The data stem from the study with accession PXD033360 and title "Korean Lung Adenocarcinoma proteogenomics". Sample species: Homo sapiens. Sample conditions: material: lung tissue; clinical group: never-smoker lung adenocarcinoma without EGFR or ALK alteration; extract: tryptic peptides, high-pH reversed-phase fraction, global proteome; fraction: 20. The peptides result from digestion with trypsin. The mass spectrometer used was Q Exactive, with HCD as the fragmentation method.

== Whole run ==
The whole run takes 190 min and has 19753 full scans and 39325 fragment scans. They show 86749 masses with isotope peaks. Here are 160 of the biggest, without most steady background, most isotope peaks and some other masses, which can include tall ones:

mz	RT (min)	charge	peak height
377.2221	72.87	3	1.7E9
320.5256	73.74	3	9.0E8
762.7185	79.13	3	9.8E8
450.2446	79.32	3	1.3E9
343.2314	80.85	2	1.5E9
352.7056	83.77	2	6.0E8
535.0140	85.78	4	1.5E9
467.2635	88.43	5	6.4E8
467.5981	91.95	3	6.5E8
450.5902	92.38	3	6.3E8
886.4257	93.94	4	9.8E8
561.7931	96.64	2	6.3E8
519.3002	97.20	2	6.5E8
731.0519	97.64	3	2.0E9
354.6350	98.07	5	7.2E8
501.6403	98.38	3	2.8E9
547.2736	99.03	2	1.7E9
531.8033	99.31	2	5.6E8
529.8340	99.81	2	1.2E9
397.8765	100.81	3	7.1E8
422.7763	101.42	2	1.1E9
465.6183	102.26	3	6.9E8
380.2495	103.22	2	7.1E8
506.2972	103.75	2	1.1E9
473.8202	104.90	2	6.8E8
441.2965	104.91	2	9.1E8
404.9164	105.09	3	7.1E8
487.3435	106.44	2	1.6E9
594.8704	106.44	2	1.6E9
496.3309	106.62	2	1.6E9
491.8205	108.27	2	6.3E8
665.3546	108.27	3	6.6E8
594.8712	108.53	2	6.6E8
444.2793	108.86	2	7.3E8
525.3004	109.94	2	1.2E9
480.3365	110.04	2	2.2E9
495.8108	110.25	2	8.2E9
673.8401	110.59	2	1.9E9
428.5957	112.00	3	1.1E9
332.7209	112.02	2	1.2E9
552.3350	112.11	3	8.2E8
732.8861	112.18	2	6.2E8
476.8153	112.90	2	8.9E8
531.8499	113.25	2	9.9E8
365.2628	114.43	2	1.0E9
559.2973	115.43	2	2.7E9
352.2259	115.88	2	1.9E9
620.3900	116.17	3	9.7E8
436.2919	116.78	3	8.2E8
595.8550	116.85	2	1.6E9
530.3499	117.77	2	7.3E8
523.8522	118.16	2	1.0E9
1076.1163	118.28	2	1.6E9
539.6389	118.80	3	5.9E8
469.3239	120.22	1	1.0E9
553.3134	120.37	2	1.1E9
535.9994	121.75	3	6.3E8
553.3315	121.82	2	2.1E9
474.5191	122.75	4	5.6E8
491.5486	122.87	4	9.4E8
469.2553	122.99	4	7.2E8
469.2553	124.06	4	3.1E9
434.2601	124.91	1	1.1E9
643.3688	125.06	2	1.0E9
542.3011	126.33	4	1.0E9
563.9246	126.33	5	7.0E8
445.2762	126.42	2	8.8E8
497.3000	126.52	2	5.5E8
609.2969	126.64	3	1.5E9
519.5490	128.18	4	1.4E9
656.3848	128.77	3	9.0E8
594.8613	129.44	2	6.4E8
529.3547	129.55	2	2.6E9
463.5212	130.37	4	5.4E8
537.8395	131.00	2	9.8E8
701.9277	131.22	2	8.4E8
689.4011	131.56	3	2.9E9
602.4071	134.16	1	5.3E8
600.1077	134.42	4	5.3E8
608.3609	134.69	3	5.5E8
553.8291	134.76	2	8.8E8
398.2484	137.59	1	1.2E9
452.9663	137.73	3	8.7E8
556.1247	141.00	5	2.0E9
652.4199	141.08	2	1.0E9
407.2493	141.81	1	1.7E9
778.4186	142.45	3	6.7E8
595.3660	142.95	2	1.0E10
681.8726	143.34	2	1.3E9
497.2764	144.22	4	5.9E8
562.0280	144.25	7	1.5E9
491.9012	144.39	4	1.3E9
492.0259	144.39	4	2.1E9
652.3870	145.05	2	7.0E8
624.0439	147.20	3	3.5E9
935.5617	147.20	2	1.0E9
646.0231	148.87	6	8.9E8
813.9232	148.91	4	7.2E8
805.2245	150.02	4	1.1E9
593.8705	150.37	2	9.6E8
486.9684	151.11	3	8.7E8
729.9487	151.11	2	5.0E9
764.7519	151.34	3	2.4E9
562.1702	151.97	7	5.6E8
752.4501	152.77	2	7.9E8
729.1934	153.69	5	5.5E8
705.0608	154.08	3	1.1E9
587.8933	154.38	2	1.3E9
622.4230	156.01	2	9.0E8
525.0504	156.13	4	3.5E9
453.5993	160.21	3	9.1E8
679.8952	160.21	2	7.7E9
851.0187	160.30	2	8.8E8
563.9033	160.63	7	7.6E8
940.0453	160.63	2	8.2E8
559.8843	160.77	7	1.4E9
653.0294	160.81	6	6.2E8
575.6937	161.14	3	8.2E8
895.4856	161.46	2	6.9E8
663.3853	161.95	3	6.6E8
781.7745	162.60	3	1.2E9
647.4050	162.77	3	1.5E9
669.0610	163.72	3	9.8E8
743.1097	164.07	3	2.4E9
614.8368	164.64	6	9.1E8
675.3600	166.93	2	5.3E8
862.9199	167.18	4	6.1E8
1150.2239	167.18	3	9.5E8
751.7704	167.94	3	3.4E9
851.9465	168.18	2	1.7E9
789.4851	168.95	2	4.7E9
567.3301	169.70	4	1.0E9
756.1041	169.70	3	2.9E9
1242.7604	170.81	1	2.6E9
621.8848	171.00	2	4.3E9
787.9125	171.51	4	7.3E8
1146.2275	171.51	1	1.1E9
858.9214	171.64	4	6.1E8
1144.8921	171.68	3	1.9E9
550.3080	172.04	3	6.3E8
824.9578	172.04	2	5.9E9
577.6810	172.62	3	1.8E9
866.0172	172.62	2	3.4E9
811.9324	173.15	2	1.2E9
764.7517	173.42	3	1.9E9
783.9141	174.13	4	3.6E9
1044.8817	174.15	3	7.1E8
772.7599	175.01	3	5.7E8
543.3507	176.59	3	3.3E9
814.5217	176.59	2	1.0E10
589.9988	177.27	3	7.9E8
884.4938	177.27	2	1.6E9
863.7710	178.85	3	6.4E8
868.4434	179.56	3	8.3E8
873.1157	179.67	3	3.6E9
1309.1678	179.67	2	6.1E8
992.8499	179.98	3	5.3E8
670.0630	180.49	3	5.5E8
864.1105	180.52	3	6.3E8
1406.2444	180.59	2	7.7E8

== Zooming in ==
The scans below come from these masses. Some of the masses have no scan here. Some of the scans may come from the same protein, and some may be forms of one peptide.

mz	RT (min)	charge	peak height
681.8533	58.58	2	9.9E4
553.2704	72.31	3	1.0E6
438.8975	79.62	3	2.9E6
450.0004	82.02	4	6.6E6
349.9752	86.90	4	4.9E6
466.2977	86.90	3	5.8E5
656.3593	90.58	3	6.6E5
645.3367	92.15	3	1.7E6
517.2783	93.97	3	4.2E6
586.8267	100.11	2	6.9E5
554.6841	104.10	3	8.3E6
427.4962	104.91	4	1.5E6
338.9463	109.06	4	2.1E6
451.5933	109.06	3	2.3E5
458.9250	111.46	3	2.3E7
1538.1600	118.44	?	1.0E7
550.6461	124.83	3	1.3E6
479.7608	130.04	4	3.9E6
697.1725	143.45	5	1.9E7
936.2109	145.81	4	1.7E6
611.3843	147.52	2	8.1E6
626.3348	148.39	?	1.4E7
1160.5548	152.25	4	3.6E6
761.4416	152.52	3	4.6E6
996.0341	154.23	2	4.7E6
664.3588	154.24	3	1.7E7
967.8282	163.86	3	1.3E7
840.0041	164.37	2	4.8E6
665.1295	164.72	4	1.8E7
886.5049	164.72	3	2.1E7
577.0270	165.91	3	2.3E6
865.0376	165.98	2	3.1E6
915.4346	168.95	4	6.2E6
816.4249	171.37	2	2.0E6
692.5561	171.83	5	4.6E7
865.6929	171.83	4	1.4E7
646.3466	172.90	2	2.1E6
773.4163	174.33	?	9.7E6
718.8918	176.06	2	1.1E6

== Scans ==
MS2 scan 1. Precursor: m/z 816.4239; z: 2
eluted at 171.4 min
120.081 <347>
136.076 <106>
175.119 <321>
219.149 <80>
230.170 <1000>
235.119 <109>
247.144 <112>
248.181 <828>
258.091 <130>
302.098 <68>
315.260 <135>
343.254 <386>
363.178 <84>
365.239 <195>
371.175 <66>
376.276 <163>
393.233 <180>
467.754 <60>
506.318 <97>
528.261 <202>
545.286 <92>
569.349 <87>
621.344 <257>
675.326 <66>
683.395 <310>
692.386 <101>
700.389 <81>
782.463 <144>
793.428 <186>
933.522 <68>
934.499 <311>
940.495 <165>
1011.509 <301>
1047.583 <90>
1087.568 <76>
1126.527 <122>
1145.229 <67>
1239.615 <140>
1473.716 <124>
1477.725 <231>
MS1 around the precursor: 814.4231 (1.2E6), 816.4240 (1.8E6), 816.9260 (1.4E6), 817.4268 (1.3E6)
Call: [TMT6plex]-YLDATFFPC[Carbamidomethyl]LR [firm, 99%]
Ion assignments:
120.081 imm(F)
136.076 imm(Y)
175.119 y1+
230.170 cleaved tag
365.239 a1+
371.175 int. PC[Carbamidomethyl]L
393.233 b1+
506.318 b2+
528.261 y4-NH3+
545.286 y4+
621.344 b3+
675.326 y5-NH3+
692.386 b4+
793.428 b5+
940.495 b6+
1011.509 y8+
1087.568 b7+
1126.527 y9+
1239.615 y10+

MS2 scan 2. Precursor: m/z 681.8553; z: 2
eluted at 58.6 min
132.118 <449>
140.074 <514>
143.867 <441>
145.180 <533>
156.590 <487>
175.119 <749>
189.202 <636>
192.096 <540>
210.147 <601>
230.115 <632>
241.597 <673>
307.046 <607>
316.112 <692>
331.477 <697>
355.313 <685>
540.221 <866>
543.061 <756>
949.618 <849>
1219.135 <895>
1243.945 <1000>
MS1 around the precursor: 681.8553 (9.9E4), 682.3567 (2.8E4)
Call: no peptide assigned

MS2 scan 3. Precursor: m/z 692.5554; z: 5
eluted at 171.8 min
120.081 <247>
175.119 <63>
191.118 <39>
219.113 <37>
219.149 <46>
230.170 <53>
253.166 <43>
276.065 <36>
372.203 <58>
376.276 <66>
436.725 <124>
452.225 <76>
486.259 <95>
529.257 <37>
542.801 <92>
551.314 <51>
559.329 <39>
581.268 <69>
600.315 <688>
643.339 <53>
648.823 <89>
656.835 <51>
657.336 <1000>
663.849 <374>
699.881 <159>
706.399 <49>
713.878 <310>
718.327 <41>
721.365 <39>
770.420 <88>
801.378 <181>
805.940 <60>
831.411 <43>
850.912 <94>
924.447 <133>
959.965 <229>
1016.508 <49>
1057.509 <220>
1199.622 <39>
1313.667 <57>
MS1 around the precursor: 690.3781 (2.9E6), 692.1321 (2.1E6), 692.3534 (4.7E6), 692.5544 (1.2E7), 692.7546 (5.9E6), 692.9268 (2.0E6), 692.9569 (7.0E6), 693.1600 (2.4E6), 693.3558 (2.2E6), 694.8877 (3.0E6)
Call: [TMT6plex]-QNRDEVLDNLLAFVC[Carbamidomethyl]DIRPEIHENYR via the M+1 peak [firm, 98%]
Ion assignments:
120.081 imm(F)
175.119 y1+
191.118 int. AF-CO
219.113 int. AF
230.170 cleaved tag
276.065 int. C[Carbamidomethyl]D
372.203 b4++
436.725 b5++
452.225 y3+
486.259 b6++
529.257 y8++
542.801 b7++
581.268 y4+
600.315 b8++
648.823 b9-NH3++
657.336 b9++
663.849 y10++
713.878 b10++
718.327 y5+
721.365 y11++
770.420 b11++
801.378 y12++
805.940 b12++
831.411 y6+
850.912 y13++
924.447 y14++
959.965 y15++
1016.508 y16++
1057.509 y8+
1199.622 b8+
1313.667 b9+

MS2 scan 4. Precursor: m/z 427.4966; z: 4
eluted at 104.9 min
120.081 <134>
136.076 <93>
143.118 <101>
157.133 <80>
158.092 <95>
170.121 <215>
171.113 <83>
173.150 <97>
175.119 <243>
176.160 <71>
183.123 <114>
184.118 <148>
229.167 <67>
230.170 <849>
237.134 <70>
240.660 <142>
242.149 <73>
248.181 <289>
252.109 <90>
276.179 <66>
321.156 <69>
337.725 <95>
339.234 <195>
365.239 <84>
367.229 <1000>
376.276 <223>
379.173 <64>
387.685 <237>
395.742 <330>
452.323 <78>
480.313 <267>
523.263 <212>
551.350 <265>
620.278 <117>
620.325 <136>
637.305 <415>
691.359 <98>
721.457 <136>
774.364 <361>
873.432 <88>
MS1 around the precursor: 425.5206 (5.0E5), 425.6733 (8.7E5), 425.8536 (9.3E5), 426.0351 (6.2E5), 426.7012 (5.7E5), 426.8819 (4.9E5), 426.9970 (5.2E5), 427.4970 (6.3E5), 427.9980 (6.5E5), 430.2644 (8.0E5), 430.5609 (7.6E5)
Call: [TMT6plex]-HLAIGLVHNGQYR [firm, 99%]
Ion assignments:
136.076 imm(Y)
143.118 int. IG-CO
158.092 y1-NH3+
171.113 int. IG
175.119 y1+
184.118 b1++
230.170 cleaved tag
237.134 int. VH
240.660 b2++
242.149 int. AIG
252.109 int. HN
276.179 b3++
321.156 y2-NH3+
339.234 a1+
367.229 b1+
379.173 y6-NH3++
387.685 y6++
452.323 a2+
480.313 b2+
523.263 y4+
551.350 b3+
620.278 y5-NH3+
637.305 y5+
721.457 b5+
774.364 y6+
873.432 y7+

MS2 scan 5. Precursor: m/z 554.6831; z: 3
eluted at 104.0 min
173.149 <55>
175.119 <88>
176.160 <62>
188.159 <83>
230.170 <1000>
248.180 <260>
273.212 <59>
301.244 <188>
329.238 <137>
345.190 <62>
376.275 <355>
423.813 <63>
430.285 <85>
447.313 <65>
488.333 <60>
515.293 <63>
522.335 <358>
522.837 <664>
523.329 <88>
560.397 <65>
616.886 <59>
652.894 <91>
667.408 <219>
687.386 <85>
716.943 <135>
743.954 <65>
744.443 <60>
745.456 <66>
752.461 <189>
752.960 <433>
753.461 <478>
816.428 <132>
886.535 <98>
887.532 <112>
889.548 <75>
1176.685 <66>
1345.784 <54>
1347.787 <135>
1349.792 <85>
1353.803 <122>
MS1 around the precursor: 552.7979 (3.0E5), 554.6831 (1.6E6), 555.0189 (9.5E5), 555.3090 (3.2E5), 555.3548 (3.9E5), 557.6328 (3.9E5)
Call: [TMT6plex]-VTQEEIK[TMT6plex]K[TMT6plex] [firm, 99%]
Ion assignments:
230.170 cleaved tag
301.244 a1+
329.238 b1+
376.275 y1+
423.813 y3++
430.285 b2+
488.333 y4++
616.886 y6++
667.408 y7++
687.386 b4+
816.428 b5+

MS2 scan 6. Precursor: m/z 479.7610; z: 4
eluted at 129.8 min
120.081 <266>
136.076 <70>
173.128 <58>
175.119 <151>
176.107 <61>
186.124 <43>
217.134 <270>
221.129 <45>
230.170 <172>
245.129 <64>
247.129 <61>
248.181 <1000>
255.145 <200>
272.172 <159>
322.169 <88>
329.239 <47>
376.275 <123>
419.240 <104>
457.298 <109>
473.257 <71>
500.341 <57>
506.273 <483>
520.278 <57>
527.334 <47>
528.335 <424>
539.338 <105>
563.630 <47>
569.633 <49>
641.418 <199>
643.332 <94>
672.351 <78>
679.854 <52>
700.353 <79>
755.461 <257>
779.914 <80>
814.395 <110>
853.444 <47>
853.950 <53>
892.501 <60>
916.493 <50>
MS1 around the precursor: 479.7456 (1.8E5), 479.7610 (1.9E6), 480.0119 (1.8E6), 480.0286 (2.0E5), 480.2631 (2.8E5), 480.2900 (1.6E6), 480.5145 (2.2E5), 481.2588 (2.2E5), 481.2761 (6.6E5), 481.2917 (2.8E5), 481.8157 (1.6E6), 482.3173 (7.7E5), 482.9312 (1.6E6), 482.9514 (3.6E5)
Call: [TMT6plex]-IPFTVSLDNGHSFPR [firm, 99%]
Ion assignments:
120.081 imm(F)
175.119 y1+
230.170 cleaved tag
245.129 y4-NH3++
255.145 y2-NH3+
272.172 y2+
322.169 y5++
419.240 y3+
506.273 y4+
643.332 y5+
700.353 y6+
814.395 y7+

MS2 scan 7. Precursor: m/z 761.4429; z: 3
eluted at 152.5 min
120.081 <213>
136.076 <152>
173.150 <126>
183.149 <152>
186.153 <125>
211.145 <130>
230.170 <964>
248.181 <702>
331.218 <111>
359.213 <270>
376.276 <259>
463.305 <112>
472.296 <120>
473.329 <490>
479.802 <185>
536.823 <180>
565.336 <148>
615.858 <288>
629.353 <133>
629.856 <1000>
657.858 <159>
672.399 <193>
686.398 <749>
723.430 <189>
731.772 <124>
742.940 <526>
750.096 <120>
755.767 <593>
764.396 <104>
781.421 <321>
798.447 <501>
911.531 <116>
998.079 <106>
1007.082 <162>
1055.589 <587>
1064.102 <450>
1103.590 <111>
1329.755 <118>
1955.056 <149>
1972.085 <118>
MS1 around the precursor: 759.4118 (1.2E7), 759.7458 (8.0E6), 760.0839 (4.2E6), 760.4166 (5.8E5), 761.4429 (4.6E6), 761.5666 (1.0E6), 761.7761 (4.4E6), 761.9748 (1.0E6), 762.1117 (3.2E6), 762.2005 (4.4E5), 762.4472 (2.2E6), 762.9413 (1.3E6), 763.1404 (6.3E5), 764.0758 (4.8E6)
Call: [TMT6plex]-ELK[TMT6plex]ENGELLPILRGEN [firm, 99%]
Ion assignments:
183.149 int. LP-CO
211.145 int. LP
230.170 cleaved tag
331.218 a1+
359.213 b1+
472.296 b2+
479.802 b4++
536.823 b5++
565.336 b6++
629.856 b7++
686.398 b8++
742.940 b9++
755.767 prec-NH3+++
781.421 y7-NH3+
798.447 y7+
911.531 y8+

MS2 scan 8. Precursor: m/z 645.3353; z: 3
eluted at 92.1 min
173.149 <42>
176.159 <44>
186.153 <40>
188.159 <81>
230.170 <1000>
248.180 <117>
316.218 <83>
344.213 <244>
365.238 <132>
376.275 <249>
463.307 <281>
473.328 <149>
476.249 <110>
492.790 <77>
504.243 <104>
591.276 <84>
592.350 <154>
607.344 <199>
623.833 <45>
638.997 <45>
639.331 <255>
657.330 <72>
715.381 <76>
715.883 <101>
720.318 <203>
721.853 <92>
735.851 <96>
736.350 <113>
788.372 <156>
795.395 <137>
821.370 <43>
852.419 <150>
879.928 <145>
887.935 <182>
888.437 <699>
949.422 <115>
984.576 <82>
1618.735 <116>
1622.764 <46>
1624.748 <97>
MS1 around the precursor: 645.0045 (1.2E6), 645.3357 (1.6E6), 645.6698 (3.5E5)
Call: unassigned

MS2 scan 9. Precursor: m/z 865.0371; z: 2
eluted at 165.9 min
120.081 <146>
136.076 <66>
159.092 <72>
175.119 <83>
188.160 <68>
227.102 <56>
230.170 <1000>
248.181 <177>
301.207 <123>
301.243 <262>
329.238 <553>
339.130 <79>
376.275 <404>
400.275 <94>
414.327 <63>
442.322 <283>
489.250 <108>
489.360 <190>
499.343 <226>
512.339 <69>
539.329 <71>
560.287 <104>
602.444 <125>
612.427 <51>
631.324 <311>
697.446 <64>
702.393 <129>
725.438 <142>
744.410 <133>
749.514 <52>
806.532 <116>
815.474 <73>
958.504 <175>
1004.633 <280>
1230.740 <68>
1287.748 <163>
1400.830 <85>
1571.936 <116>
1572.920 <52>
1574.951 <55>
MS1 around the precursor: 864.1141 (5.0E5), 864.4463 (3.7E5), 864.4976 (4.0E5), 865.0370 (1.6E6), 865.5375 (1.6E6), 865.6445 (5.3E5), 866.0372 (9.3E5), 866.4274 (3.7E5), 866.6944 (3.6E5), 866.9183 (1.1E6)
Call: [TMT6plex]-VIGPEPTGFLLK[TMT6plex] [firm, 99%]
Ion assignments:
120.081 imm(F)
227.102 int. PE
230.170 cleaved tag
301.243 a1+
329.238 b1+
376.275 y1+
414.327 a2+
442.322 b2+
489.360 y2+
499.343 b3+
602.444 y3+
697.446 a5+
725.438 b5+
749.514 y4+
806.532 y5+
1004.633 y7+
1287.748 y10+
1400.830 y11+

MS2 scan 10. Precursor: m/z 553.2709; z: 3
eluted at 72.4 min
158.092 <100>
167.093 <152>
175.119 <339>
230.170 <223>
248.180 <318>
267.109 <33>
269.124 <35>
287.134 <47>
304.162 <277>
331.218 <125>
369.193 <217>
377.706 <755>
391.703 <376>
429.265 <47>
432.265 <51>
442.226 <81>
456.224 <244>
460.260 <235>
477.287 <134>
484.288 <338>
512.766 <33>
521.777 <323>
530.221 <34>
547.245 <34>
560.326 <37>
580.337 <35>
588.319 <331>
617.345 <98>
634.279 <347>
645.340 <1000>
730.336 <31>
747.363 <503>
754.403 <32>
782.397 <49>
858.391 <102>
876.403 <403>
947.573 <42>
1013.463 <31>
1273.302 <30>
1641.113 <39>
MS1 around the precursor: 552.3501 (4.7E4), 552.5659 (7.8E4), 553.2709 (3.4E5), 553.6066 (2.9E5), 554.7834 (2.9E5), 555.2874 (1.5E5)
Call: [TMT6plex]-TEQGHELSNEER [firm, 99%]
Ion assignments:
158.092 y1-NH3+
175.119 y1+
230.170 cleaved tag
267.109 int. HE
287.134 y2-NH3+
304.162 y2+
331.218 b1+
391.703 b5++
432.265 a2+
456.224 b6++
460.260 b2+
512.766 b7++
530.221 y4-NH3+
547.245 y4+
560.326 a3+
588.319 b3+
617.345 a4+
634.279 y5+
645.340 b4+
730.336 y6-NH3+
747.363 y6+
754.403 a5+
782.397 b5+
858.391 y7-H2O+
876.403 y7+
1013.463 y8+

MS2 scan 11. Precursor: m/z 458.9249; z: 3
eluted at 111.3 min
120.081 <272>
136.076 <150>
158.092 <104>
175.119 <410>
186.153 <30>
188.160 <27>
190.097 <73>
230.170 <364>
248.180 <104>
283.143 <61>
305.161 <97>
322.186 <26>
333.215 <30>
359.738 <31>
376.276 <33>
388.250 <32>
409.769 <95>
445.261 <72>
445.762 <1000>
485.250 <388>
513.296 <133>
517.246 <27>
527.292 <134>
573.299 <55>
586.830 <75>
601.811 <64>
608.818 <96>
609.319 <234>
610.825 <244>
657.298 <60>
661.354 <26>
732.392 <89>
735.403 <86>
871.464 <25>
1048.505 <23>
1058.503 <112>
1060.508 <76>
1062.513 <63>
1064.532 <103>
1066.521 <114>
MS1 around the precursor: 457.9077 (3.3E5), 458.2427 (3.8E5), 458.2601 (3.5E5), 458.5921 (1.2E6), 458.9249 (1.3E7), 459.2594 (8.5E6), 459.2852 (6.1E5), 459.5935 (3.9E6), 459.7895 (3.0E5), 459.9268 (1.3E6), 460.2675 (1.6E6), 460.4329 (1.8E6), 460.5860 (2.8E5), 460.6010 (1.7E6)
Call: [TMT6plex]-MK[TMT6plex]GDYFR [firm, 99%]
Ion assignments:
120.081 imm(F)
136.076 imm(Y)
158.092 y1-NH3+
175.119 y1+
230.170 cleaved tag
305.161 y2-NH3+
322.186 y2+
333.215 a1+
359.738 b2++
388.250 b3++
445.762 b4++
485.250 y3+
527.292 b5++
657.298 y5+

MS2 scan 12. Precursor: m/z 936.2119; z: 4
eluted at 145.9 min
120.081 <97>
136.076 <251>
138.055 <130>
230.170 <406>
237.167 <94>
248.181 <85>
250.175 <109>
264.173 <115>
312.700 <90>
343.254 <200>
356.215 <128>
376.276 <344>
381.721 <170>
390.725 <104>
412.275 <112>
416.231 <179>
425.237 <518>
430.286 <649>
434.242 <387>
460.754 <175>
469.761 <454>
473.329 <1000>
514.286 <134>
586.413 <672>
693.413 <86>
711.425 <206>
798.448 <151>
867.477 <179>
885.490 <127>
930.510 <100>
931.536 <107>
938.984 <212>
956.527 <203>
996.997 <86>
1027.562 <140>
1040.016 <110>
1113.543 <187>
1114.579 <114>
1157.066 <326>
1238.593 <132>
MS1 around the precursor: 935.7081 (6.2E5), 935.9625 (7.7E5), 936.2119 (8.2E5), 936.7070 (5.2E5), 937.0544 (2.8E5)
Call: [TMT6plex]-LSPPSSSAASSYSFSDLNSTRGDADM[Oxidation]YDLPK[TMT6plex] via the M+1 peak [good, 85%]
Ion assignments:
120.081 imm(F)
136.076 imm(Y)
230.170 cleaved tag
237.167 y2++
343.254 b1+
376.276 y1+
412.275 b2-H2O+
430.286 b2+
473.329 y2+
586.413 y3+
693.413 b5-H2O+
711.425 b5+
867.477 b7-H2O+
885.490 b7+
956.527 b8+
1027.562 b9+

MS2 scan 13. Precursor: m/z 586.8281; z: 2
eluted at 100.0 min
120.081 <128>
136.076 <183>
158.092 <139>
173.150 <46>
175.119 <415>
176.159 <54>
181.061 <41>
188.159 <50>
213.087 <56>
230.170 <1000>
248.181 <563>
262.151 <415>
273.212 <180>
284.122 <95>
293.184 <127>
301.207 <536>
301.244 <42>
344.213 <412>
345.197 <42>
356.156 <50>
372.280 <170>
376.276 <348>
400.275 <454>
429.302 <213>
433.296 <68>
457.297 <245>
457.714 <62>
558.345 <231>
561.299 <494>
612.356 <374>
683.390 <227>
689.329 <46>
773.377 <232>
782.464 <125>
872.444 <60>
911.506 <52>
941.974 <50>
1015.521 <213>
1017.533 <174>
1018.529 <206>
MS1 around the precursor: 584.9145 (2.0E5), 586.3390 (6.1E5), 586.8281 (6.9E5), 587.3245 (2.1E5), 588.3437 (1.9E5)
Call: [TMT6plex]-AVPDAVESR [firm, 99%]
Ion assignments:
158.092 y1-NH3+
175.119 y1+
213.087 int. PD
230.170 cleaved tag
262.151 y2+
273.212 a1+
284.122 int. PDA
301.207 b1+
372.280 a2+
400.275 b2+
561.299 y5+
612.356 b4+
683.390 b5+
773.377 y7+
782.464 b6+
872.444 y8+
911.506 b7+

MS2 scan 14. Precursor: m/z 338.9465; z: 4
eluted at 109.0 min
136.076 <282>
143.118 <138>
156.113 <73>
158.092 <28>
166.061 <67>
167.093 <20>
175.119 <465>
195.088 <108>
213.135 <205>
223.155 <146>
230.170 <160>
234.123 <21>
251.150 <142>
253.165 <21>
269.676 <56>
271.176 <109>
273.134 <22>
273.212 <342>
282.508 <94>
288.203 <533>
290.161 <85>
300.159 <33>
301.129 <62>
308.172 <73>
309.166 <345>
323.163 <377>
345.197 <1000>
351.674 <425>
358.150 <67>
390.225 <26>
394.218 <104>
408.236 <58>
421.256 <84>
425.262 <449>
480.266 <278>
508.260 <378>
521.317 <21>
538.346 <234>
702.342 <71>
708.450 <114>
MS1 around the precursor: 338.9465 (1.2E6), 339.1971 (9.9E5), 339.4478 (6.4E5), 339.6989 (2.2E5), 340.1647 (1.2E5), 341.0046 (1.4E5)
Call: [TMT6plex]-DYHGLIHIR [firm, 99%]
Ion assignments:
136.076 imm(Y)
158.092 y1-NH3+
167.093 int. HG-CO
175.119 y1+
195.088 int. HG
213.135 y3++
223.155 int. IH-CO
230.170 cleaved tag
251.150 int. IH
269.676 y4++
271.176 y2-NH3+
273.134 int. YH-CO
282.508 y7+++
288.203 y2+
301.129 int. YH
308.172 int. HGL
323.163 b3++
345.197 b1+
351.674 b4++
358.150 int. YHG
408.236 y3-NH3+
421.256 int. HGLI
425.262 y3+
480.266 a2+
508.260 b2+
521.317 y4-NH3+
538.346 y4+
702.342 b4+
708.450 y6+

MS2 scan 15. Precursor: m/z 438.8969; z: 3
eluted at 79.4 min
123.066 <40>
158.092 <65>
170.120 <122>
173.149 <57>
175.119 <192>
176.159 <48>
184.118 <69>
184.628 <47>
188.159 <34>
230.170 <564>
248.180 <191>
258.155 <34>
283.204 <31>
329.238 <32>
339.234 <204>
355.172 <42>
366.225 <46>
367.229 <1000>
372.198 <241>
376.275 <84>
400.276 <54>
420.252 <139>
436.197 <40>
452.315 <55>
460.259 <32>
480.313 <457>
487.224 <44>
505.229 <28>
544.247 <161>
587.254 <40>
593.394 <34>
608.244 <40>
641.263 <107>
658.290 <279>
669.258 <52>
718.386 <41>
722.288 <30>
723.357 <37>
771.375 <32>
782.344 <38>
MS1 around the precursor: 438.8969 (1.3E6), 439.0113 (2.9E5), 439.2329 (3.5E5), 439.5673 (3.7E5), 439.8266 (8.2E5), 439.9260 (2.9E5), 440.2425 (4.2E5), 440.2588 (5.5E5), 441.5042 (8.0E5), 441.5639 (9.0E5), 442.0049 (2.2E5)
Call: [TMT6plex]-HLLNGDNM[Oxidation]R [firm, 99%]
Ion assignments:
158.092 y1-NH3+
175.119 y1+
184.118 b1++
230.170 cleaved tag
258.155 y2-CH4SO+
339.234 a1+
367.229 b1+
372.198 y3-CH4SO+
436.197 y3+
452.315 a2+
480.313 b2+
487.224 y4-CH4SO+
544.247 y5-CH4SO+
593.394 b3+
608.244 y5+
658.290 y6-CH4SO+
722.288 y6+
771.375 y7-CH4SO+

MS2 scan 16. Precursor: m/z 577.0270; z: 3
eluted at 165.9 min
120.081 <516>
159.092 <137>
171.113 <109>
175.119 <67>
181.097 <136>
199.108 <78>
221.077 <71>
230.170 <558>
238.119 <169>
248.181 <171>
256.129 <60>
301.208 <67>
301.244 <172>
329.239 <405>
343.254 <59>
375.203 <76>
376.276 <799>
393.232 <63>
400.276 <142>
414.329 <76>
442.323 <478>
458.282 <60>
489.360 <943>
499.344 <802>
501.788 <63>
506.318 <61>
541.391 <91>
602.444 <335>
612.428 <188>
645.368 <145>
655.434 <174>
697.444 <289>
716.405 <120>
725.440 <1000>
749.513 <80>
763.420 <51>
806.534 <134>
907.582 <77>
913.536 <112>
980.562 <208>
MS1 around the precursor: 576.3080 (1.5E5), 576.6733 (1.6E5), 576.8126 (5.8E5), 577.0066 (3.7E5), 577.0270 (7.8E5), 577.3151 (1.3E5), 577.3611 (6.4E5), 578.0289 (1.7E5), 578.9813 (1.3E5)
Same neutral mass as scan 9, in a different charge state and at about the same time. Shared peaks include that scan's b2+, b3+, b5+, y1+, y2+, y3+, y4+ and y5+.
Call: [TMT6plex]-VIGPEPTGFLLK[TMT6plex] [firm, 99%]
Ion assignments:
120.081 imm(F)
171.113 int. IG
181.097 int. PT-H2O
199.108 int. PT
230.170 cleaved tag
238.119 int. PTG-H2O
256.129 int. PTG
301.244 a1+
329.239 b1+
376.276 y1+
414.329 a2+
442.323 b2+
489.360 y2+
499.344 b3+
602.444 y3+
697.444 a5+
725.440 b5+
749.513 y4+
806.534 y5+
907.582 y6+
980.562 b8+

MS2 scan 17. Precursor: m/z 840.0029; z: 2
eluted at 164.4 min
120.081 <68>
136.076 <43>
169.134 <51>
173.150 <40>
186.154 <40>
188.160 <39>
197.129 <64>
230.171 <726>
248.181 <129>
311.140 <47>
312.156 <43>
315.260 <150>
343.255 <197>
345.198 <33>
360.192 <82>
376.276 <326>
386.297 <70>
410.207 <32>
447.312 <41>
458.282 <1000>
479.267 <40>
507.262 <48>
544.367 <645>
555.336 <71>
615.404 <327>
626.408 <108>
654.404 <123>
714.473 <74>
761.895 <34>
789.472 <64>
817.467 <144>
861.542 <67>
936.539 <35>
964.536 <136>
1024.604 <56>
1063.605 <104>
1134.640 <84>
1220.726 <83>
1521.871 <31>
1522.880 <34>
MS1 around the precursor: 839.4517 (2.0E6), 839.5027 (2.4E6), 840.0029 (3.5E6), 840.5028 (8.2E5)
Call: [TMT6plex]-LDPVYFVAPAK[TMT6plex] via the M+1 peak [firm, 99%]
Ion assignments:
120.081 imm(F)
136.076 imm(Y)
169.134 int. PV-CO
197.129 int. PV
230.171 cleaved tag
311.140 int. YF
312.156 int. DPV
315.260 a1+
343.255 b1+
360.192 int. PVY
376.276 y1+
410.207 int. VYF
447.312 y2+
458.282 b2+
507.262 int. PVYF
544.367 y3+
555.336 b3+
615.404 y4+
626.408 a4+
654.404 b4+
714.473 y5+
789.472 a5+
817.467 b5+
861.542 y6+
936.539 a6+
964.536 b6+
1024.604 y7+
1063.605 b7+
1134.640 b8+
1220.726 y9+

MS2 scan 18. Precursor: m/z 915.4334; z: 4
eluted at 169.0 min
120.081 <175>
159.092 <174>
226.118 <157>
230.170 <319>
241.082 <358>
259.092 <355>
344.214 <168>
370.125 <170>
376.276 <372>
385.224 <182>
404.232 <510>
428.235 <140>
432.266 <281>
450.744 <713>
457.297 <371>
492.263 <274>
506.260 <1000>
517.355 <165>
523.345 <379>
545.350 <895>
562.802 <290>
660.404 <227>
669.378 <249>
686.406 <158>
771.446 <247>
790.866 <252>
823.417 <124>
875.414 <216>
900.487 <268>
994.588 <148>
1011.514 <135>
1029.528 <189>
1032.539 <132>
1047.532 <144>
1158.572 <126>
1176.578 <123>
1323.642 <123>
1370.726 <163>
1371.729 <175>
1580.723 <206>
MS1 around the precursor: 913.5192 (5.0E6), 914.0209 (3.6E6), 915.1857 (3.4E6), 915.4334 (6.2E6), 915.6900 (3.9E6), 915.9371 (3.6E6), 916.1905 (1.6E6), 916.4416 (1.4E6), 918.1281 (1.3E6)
Call: [TMT6plex]-NLPDMM[Oxidation]QLWSEIFNNPC[Carbamidomethyl]FEEEEHFK[TMT6plex] [tentative, 50%] / [TMT6plex]-NLPDM[Oxidation]MQLWSEIFNNPC[Carbamidomethyl]FEEEEHFK[TMT6plex] [tentative, 40%]
Ion assignments (top candidate):
120.081 imm(F)
159.092 imm(W)
230.170 cleaved tag
241.082 int. EE-H2O
259.092 int. EE
344.214 b1+
376.276 y1+
450.744 y5-H2O++
457.297 b2+
523.345 y2+
660.404 y3+
669.378 b4+
790.866 y10++
900.487 y5-H2O+
1011.514 b7-CH4SO+
1029.528 y6-H2O+
1047.532 y6+
1158.572 y7-H2O+
1176.578 y7+
1323.642 y8+
1580.723 y10+

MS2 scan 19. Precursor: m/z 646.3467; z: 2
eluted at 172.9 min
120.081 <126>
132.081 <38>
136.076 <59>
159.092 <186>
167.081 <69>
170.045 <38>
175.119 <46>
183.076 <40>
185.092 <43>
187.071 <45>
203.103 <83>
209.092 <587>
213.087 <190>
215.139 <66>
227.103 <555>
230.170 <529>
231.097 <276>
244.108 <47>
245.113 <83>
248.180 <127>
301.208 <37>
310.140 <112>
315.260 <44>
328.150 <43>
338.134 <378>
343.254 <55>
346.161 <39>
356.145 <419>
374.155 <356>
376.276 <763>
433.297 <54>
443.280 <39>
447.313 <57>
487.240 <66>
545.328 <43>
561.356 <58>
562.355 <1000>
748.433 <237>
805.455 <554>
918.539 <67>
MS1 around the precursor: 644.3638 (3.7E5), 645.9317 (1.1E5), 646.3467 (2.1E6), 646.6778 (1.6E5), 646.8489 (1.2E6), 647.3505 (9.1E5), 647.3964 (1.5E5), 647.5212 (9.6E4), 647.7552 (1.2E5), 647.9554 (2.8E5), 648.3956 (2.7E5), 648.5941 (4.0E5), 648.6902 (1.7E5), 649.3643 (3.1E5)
Call: [Acetyl]-TTEIGWWK[TMT6plex] [firm, 99%]
Ion assignments:
159.092 imm(W)
203.103 int. TE-CO
213.087 int. TE-H2O
227.103 b2-H2O+
230.170 cleaved tag
231.097 int. TE
244.108 int. GW
245.113 b2+
346.161 a3+
356.145 b3-H2O+
374.155 b3+
376.276 y1+
487.240 b4+
545.328 y2-NH3+
562.355 y2+
748.433 y3+
805.455 y4+
918.539 y5+

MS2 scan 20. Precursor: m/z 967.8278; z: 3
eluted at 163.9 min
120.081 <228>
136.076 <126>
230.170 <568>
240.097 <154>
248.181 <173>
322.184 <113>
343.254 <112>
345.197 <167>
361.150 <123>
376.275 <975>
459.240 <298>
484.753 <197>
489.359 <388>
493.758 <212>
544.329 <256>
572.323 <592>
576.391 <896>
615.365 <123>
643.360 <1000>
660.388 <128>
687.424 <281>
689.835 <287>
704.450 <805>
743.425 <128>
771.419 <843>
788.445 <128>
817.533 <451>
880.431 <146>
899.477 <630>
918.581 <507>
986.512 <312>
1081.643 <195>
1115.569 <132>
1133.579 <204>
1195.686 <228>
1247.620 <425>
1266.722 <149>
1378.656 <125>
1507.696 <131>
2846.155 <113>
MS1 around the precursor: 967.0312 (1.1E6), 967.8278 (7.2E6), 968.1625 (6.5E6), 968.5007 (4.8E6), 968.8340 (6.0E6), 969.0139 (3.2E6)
Call: [TMT6plex]-DNLAQQSFNMEQANYTIQSLK[TMT6plex] [firm, 99%]
Ion assignments:
120.081 imm(F)
136.076 imm(Y)
230.170 cleaved tag
345.197 b1+
376.275 y1+
459.240 b2+
489.359 y2+
544.329 a3+
572.323 b3+
576.391 y3+
615.365 a4+
643.360 b4+
687.424 y4-NH3+
704.450 y4+
743.425 a5+
771.419 b5+
817.533 y5+
899.477 b6+
918.581 y6+
986.512 b7+
1081.643 y7+
1115.569 b8-H2O+
1133.579 b8+
1195.686 y8+
1247.620 b9+
1266.722 y9+
1378.656 b10+
1507.696 b11+

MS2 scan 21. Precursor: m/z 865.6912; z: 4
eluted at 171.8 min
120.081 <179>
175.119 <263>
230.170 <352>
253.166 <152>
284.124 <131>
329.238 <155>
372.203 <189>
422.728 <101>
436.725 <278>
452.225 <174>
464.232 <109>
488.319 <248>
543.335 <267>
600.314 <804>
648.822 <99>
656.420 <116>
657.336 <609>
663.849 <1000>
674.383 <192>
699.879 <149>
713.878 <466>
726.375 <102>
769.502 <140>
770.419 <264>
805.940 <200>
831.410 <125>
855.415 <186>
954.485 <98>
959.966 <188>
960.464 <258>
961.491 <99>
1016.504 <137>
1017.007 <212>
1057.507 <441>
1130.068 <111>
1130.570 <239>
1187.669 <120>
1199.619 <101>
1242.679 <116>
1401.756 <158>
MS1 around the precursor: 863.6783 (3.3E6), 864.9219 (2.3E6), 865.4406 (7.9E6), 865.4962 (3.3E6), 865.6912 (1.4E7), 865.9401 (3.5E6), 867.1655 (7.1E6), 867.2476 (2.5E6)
Call: [TMT6plex]-QNRDEVLDNLLAFVC[Carbamidomethyl]DIRPEIHENYR via the M+2 peak [firm, 98%]
Ion assignments:
120.081 imm(F)
175.119 y1+
230.170 cleaved tag
372.203 b4++
436.725 b5++
452.225 y3+
600.314 b8++
648.822 b9-NH3++
657.336 b9++
663.849 y10++
713.878 b10++
726.375 b4-NH3+
770.419 b11++
805.940 b12++
831.410 y6+
855.415 b5-NH3+
954.485 b6-NH3+
959.966 y15++
960.464 y15++ iso1
1016.504 y16++
1017.007 y16++ iso1
1057.507 y8+
1130.068 y18++
1130.570 y18++ iso1
1199.619 b8+

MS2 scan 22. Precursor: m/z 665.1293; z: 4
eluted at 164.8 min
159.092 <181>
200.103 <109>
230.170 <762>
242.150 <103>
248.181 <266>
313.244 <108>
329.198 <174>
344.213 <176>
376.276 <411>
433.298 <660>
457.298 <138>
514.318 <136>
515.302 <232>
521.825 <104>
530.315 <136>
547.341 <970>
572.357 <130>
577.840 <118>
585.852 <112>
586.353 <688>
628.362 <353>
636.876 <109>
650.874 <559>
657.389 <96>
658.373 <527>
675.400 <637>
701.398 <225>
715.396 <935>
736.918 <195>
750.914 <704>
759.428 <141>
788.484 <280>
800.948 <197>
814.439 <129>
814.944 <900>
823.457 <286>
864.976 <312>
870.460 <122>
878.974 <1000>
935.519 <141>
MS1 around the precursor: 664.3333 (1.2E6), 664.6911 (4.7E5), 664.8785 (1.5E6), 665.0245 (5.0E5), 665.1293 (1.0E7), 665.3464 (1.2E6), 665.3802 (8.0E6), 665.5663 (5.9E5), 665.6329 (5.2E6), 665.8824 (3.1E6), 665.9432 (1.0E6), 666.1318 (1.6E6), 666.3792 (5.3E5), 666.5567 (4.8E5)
Call: [TMT6plex]-NLGNWK[TMT6plex]EEAQQLLQNGK[TMT6plex] [firm, 99%]
Ion assignments:
159.092 imm(W)
200.103 int. AQ
230.170 cleaved tag
242.150 int. QL
344.213 b1+
376.276 y1+
433.298 y2+
457.298 b2+
514.318 b3+
530.315 y3-NH3+
547.341 y3+
577.840 b6-NH3++
586.353 b6++
628.362 b4+
650.874 b7++
657.389 y4-H2O+
658.373 y4-NH3+
675.400 y4+
715.396 b8++
750.914 b9++
788.484 y5+
814.439 b5+
814.944 b10++
870.460 b11-NH3++
878.974 b11++
935.519 b12++

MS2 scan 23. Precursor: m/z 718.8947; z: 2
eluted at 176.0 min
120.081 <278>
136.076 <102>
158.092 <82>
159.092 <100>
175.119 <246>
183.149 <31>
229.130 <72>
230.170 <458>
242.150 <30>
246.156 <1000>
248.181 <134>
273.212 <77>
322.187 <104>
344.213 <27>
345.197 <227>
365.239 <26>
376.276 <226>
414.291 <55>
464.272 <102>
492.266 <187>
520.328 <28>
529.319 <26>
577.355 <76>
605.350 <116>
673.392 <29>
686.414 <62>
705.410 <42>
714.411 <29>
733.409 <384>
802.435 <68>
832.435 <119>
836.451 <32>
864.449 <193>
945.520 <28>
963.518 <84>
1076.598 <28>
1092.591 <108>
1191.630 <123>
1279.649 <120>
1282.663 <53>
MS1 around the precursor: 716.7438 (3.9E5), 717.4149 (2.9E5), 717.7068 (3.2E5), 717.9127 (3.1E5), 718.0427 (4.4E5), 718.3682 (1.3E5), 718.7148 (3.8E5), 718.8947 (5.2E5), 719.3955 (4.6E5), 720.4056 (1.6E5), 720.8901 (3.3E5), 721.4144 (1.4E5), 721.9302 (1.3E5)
Call: [TMT6plex]-DFLQMVLDAR [firm, 99%]
Ion assignments:
120.081 imm(F)
158.092 y1-NH3+
175.119 y1+
229.130 y2-NH3+
230.170 cleaved tag
242.150 int. LQ
246.156 y2+
345.197 b1+
464.272 a2+
492.266 b2+
577.355 a3+
605.350 b3+
705.410 a4+
733.409 b4+
832.435 y7+
836.451 a5+
864.449 b5+
945.520 y8+
963.518 b6+
1076.598 b7+
1092.591 y9+
1191.630 b8+

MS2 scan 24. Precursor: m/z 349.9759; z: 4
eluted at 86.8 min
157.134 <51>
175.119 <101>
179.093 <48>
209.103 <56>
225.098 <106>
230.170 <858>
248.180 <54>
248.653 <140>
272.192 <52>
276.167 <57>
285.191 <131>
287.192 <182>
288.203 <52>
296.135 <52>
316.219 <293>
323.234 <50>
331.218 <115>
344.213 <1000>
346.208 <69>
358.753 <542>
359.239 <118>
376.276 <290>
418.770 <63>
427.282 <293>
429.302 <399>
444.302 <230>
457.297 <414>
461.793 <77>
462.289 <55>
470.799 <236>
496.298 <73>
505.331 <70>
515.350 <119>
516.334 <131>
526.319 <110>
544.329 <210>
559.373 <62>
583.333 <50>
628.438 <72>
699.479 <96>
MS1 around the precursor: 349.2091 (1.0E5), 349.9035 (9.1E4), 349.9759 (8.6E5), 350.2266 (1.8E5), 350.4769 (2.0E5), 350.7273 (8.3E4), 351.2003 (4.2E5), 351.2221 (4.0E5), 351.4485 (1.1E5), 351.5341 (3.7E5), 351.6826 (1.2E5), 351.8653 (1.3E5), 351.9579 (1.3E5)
Call: [TMT6plex]-GGLSHALRK[TMT6plex] [firm, 99%]
Ion assignments:
209.103 int. HA
225.098 int. SH
230.170 cleaved tag
285.191 y5+++
287.192 b1+
296.135 int. SHA
316.219 a2+
323.234 y3++
344.213 b2+
358.753 y4++
376.276 y1+
418.770 y5-NH3++
427.282 y5++
429.302 a3+
457.297 b3+
461.793 y6-H2O++
462.289 y6-NH3++
470.799 y6++
515.350 y2-NH3+
516.334 a4+
526.319 b4-H2O+
544.329 b4+
628.438 y3-NH3+
699.479 y4-NH3+

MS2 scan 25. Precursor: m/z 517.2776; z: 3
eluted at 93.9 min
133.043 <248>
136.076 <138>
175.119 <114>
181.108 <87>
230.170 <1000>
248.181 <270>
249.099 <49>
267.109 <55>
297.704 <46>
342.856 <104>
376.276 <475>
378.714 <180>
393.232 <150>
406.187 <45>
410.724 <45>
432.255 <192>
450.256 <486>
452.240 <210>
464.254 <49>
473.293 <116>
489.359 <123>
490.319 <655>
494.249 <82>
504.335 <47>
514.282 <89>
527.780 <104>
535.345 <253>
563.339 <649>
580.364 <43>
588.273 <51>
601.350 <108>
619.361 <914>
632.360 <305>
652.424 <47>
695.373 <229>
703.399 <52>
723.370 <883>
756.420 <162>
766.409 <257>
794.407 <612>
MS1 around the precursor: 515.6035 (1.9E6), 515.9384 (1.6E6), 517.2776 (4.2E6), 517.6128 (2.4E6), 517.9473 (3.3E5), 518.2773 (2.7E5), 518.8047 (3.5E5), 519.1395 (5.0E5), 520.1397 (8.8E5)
Call: [TMT6plex]-YGIC[Carbamidomethyl]AHENK[TMT6plex] [firm, 99%]
Ion assignments:
133.043 imm(C(cam))
136.076 imm(Y)
230.170 cleaved tag
249.099 int. HE-H2O
267.109 int. HE
376.276 y1+
378.714 y4++
393.232 b1+
450.256 b2+
473.293 y2-NH3+
490.319 y2+
494.249 y6++
535.345 a3+
563.339 b3+
601.350 y3-H2O+
619.361 y3+
695.373 a4+
723.370 b4+
756.420 y4+
766.409 a5+
794.407 b5+

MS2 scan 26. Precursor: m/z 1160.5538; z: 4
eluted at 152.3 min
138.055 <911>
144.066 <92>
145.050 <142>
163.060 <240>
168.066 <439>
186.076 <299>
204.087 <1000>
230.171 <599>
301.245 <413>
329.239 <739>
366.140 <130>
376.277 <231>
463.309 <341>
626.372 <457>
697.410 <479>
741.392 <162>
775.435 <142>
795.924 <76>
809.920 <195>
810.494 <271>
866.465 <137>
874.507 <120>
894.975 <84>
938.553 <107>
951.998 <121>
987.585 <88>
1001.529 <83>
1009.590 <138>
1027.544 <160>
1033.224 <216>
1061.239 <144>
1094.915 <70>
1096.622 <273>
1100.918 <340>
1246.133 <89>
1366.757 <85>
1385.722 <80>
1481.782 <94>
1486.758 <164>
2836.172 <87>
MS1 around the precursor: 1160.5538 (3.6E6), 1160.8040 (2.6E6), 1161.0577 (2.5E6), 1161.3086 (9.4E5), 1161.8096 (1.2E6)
Call: [TMT6plex]-VPWYVLAGNHDHLGN[Glycan:HexNAc2Hex7]VSAQIAYSK[TMT6plex] via the M+1 peak [good, 90%]
Ion assignments:
138.055 ox HexNAc fragment
144.066 ox HexNAc fragment
168.066 ox HexNAc-2H2O
186.076 ox HexNAc-H2O
204.087 ox HexNAc
230.171 cleaved tag
301.245 a1+
329.239 b1+
366.140 ox HexHexNAc
376.277 y1+
463.309 y2+
626.372 y3+
697.410 y4+
741.392 b11++
775.435 b4+
809.920 b12++
810.494 y5+
866.465 b13++
874.507 b5+
894.975 b14++
938.553 y6+
951.998 b15++
987.585 b6+
1001.529 b16++
1009.590 y7+
1033.224 Y0+++
1096.622 y8+
1100.918 Y1+++
1366.757 b10+
1481.782 b11+

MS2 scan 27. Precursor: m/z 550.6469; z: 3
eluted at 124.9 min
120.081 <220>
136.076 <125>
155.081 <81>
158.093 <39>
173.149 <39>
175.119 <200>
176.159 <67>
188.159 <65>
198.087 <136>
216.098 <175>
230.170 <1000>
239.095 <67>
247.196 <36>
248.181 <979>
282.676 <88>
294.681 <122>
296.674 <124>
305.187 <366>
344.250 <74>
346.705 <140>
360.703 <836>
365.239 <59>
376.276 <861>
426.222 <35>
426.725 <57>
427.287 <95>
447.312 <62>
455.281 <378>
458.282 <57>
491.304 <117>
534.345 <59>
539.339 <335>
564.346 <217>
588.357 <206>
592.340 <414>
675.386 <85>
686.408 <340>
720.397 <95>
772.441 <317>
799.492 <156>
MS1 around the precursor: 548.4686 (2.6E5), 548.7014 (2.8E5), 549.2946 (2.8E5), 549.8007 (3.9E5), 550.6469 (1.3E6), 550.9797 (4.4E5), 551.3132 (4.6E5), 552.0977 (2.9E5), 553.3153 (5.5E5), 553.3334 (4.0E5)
Call: [TMT6plex]-PQHQMLFYK[TMT6plex] [firm, 99%]
Ion assignments:
120.081 imm(F)
136.076 imm(Y)
230.170 cleaved tag
296.674 b3++
360.703 b4++
376.276 y1+
426.222 b5++
427.287 a2+
455.281 b2+
539.339 y2+
564.346 a3+
592.340 b3+
686.408 y3+
720.397 b4+
799.492 y4+

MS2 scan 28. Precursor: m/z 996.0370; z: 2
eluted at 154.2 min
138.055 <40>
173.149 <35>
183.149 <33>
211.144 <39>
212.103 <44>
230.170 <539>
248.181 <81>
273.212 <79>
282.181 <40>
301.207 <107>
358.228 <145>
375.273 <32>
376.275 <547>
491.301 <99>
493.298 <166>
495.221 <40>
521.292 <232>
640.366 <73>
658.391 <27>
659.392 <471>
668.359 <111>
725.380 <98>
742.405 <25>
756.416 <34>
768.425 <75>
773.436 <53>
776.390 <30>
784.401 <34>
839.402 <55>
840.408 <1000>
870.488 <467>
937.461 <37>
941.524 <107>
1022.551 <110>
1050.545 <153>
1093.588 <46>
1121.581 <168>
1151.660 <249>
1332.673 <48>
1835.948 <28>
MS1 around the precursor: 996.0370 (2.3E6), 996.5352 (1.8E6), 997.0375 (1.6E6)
Call: [TMT6plex]-AGYFGDPLAPNPADK[TMT6plex] [firm, 99%]
Ion assignments:
183.149 int. PL-CO
211.144 int. PL
212.103 int. PN
230.170 cleaved tag
273.212 a1+
282.181 int. PLA
301.207 b1+
358.228 b2+
376.275 y1+
491.301 y2+
493.298 a3+
495.221 int. PNPAD
521.292 b3+
640.366 a4+
659.392 y4+
668.359 b4+
725.380 b5+
756.416 y5-NH3+
773.436 y5+
840.408 b6+
870.488 y6+
937.461 b7+
941.524 y7+
1022.551 a8+
1050.545 b8+
1093.588 a9+
1121.581 b9+
1151.660 y9+
1332.673 b11+

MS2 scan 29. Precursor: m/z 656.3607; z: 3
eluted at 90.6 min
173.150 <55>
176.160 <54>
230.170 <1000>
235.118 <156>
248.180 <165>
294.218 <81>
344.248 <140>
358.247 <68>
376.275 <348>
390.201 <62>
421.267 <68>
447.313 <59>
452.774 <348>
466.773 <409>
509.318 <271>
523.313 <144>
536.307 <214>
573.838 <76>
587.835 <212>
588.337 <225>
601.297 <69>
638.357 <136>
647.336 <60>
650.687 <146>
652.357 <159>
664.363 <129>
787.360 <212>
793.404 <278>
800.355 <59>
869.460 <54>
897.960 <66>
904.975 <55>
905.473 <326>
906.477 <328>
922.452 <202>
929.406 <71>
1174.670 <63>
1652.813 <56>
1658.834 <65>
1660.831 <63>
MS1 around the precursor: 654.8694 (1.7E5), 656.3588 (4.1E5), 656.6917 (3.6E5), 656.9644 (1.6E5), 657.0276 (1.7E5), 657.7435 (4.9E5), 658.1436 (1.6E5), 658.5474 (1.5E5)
Call: [TMT6plex]-K[TMT6plex]QGC[Carbamidomethyl]IEEQC[Carbamidomethyl]K[TMT6plex] [firm, 99%]
Ion assignments:
230.170 cleaved tag
294.218 b1++
358.247 b2++
376.275 y1+
466.773 b4++
523.313 b5++
536.307 y2+
587.835 b6++
588.337 b6++ iso1
647.336 y3-NH3+
650.687 prec-NH3+++
652.357 b7++
664.363 y3+
793.404 y4+
922.452 y5+
1174.670 b6+

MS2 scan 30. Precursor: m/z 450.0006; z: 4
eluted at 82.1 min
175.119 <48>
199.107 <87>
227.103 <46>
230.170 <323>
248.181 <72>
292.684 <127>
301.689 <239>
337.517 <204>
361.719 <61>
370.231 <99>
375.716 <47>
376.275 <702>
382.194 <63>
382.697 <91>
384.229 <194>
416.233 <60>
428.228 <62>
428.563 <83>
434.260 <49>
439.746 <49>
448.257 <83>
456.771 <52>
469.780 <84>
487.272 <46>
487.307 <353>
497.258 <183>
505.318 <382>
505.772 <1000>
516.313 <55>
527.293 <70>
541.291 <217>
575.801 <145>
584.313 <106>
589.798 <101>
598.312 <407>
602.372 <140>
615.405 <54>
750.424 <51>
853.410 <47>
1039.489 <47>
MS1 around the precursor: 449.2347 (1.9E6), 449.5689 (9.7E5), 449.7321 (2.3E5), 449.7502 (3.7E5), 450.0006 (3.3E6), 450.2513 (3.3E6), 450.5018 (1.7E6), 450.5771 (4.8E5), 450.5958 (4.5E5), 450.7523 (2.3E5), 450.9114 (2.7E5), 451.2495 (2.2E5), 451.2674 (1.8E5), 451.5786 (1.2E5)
Call: [TMT6plex]-FRPHQDANPEK[TMT6plex] [firm, 99%]
Ion assignments:
199.107 int. PE-CO
227.103 int. PE
230.170 cleaved tag
292.684 y3-H2O++
301.689 y3++
337.517 b6+++
375.716 b4-NH3++
376.275 y1+
384.229 b4++
439.746 b5-NH3++
448.257 b5++
487.307 y2-H2O+
497.258 b6-NH3++
505.318 y2+
505.772 b6++
516.313 b2-NH3+
541.291 b7++
589.798 b8-NH3++
598.312 b8++
602.372 y3+
750.424 b4-NH3+

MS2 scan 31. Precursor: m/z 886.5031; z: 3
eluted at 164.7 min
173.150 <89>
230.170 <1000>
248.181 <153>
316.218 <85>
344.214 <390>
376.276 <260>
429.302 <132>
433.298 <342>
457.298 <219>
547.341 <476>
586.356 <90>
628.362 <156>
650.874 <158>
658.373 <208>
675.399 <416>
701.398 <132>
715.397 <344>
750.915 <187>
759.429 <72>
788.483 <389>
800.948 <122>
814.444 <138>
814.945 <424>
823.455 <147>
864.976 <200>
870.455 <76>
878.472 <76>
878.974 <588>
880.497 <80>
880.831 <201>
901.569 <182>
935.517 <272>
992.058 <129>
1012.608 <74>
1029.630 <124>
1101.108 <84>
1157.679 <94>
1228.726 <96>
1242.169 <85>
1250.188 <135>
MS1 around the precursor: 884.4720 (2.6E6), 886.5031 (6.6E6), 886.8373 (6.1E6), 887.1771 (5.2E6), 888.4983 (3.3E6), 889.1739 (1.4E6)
The same neutral mass as scan 22, in a different charge state and at about the same time. The peaks in common include that scan's b10++, b11++, b12++, y1+, y2+, y3+, y4+ and y5+.
Call: [TMT6plex]-NLGNWK[TMT6plex]EEAQQLLQNGK[TMT6plex] [firm, 99%]
Ion assignments:
230.170 cleaved tag
316.218 a1+
344.214 b1+
376.276 y1+
429.302 a2+
433.298 y2+
457.298 b2+
547.341 y3+
586.356 b6++
628.362 b4+
650.874 b7++
658.373 y4-NH3+
675.399 y4+
715.397 b8++
750.915 b9++
788.483 y5+
814.444 b5+
814.945 b10++
870.455 b11-NH3++
878.974 b11++
880.497 prec-H2O+++
880.831 prec-NH3+++
901.569 y6+
935.517 b12++
992.058 b13++
1012.608 y7-NH3+
1029.630 y7+
1101.108 y15++
1157.679 y8+
1228.726 y9+

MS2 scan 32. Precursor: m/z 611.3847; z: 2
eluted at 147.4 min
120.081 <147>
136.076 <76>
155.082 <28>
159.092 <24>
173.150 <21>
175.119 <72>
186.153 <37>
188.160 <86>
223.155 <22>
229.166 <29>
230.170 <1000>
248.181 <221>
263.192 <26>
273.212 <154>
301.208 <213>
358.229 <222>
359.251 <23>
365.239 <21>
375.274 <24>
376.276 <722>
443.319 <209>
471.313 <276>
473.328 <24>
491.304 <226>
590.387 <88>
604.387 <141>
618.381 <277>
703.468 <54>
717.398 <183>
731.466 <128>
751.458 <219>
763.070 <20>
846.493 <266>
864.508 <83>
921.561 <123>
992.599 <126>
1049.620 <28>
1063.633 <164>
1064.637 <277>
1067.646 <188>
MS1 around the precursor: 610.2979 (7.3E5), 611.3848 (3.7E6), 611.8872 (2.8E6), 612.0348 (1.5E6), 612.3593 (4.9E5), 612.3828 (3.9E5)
Call: [TMT6plex]-AGLFIDK[TMT6plex] [firm, 99%]
Ion assignments:
120.081 imm(F)
230.170 cleaved tag
273.212 a1+
301.208 b1+
358.229 b2+
359.251 y1-NH3+
376.276 y1+
443.319 a3+
471.313 b3+
491.304 y2+
590.387 a4+
604.387 y3+
618.381 b4+
703.468 a5+
731.466 b5+
751.458 y4+
846.493 b6+
921.561 y6+

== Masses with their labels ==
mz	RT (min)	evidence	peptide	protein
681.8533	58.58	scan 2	no label	-
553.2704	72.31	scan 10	[TMT6plex]-TEQGHELSNEER	YWHAB
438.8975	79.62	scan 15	[TMT6plex]-HLLNGDNM[Oxidation]R	PITRM1
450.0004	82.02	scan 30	[TMT6plex]-FRPHQDANPEK[TMT6plex]	CEMIP2
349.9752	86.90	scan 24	[TMT6plex]-GGLSHALRK[TMT6plex]	TBC1D15
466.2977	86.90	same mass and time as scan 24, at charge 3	[TMT6plex]-GGLSHALRK[TMT6plex]	TBC1D15
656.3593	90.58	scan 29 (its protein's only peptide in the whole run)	[TMT6plex]-K[TMT6plex]QGC[Carbamidomethyl]IEEQC[Carbamidomethyl]K[TMT6plex]	DOCK11 (rests on one peptide)
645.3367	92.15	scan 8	no label	-
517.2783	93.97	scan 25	[TMT6plex]-YGIC[Carbamidomethyl]AHENK[TMT6plex]	ZDHHC13
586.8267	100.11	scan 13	[TMT6plex]-AVPDAVESR	PECAM1
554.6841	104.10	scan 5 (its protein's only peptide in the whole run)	[TMT6plex]-VTQEEIK[TMT6plex]K[TMT6plex]	SAP18 (rests on one peptide)
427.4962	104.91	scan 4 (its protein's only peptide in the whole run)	[TMT6plex]-HLAIGLVHNGQYR	C1QTNF2 (or a close relative) (rests on one peptide)
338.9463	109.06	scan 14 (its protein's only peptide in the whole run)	[TMT6plex]-DYHGLIHIR	ELP4 (rests on one peptide)
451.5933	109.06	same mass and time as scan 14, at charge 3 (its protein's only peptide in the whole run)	[TMT6plex]-DYHGLIHIR	ELP4 (rests on one peptide)
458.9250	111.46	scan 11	[TMT6plex]-MK[TMT6plex]GDYFR	YWHAB (or a close relative)
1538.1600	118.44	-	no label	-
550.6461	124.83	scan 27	[TMT6plex]-PQHQMLFYK[TMT6plex]	PECAM1
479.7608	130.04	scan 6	[TMT6plex]-IPFTVSLDNGHSFPR	SUSD2
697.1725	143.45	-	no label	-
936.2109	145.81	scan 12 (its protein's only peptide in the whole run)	[TMT6plex]-LSPPSSSAASSYSFSDLNSTRGDADM[Oxidation]YDLPK[TMT6plex] via the M+1 peak	EMD (rests on one peptide)
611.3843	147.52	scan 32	[TMT6plex]-AGLFIDK[TMT6plex]	CEMIP2
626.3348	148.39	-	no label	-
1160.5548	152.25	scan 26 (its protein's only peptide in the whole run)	[TMT6plex]-VPWYVLAGNHDHLGN[Glycan:HexNAc2Hex7]VSAQIAYSK[TMT6plex] via the M+1 peak	ACP5 (rests on one peptide)
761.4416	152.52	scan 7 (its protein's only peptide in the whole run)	[TMT6plex]-ELK[TMT6plex]ENGELLPILRGEN	GLRX3 (rests on one peptide)
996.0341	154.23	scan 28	[TMT6plex]-AGYFGDPLAPNPADK[TMT6plex]	LAMC2
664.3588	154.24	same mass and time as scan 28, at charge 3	[TMT6plex]-AGYFGDPLAPNPADK[TMT6plex]	LAMC2
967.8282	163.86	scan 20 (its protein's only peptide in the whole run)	[TMT6plex]-DNLAQQSFNMEQANYTIQSLK[TMT6plex]	CHMP5 (rests on one peptide)
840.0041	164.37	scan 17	[TMT6plex]-LDPVYFVAPAK[TMT6plex] via the M+1 peak	LAMC2
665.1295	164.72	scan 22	[TMT6plex]-NLGNWK[TMT6plex]EEAQQLLQNGK[TMT6plex]	LAMC2
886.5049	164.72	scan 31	[TMT6plex]-NLGNWK[TMT6plex]EEAQQLLQNGK[TMT6plex]	LAMC2
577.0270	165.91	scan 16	[TMT6plex]-VIGPEPTGFLLK[TMT6plex]	ZDHHC13
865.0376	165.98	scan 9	[TMT6plex]-VIGPEPTGFLLK[TMT6plex]	ZDHHC13
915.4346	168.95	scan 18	[TMT6plex]-NLPDMM[Oxidation]QLWSEIFNNPC[Carbamidomethyl]FEEEEHFK[TMT6plex] (site uncertain)	PITRM1
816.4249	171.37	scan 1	[TMT6plex]-YLDATFFPC[Carbamidomethyl]LR	PITRM1
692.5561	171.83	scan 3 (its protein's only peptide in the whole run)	[TMT6plex]-QNRDEVLDNLLAFVC[Carbamidomethyl]DIRPEIHENYR via the M+1 peak	ATP6V1G1 (rests on one peptide)
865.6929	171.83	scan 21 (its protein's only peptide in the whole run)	[TMT6plex]-QNRDEVLDNLLAFVC[Carbamidomethyl]DIRPEIHENYR via the M+2 peak	ATP6V1G1 (rests on one peptide)
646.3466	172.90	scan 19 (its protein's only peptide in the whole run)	[Acetyl]-TTEIGWWK[TMT6plex]	PRR15L (rests on one peptide)
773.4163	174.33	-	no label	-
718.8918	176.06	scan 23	[TMT6plex]-DFLQMVLDAR	TBXAS1

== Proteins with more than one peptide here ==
- Scans 1, 15 and 18: 3 peptides of Presequence protease, mitochondrial (PITRM1, Q5JRX3). These scans cover residues 163-173, 676-700 and 771-779 of its 1037 residues.
- Scans 9, 16 and 25: 2 peptides of Palmitoyltransferase ZDHHC13 (ZDHHC13, Q8IUH4). These scans cover residues 25-33 and 193-204 of its 622 residues.
- Scans 10 and 11: 2 peptides of 14-3-3 protein beta/alpha (YWHAB, P31946). These scans cover residues 32-43 and 123-129 of its 246 residues. 1 of the peptides could also come from a close relative.
- Scans 13 and 27: 2 peptides of Platelet endothelial cell adhesion molecule (PECAM1, P16284). These scans cover residues 69-77 and 719-727 of its 738 residues.
- Scans 17, 22, 28 and 31: 3 peptides of Laminin subunit gamma-2 (LAMC2, Q13753). These scans cover residues 246-256, 555-569 and 898-914 of its 1193 residues.
- Scans 30 and 32: 2 peptides of Cell surface hyaluronidase CEMIP2 (CEMIP2, Q9UHN6). These scans cover residues 727-733 and 757-767 of its 1383 residues.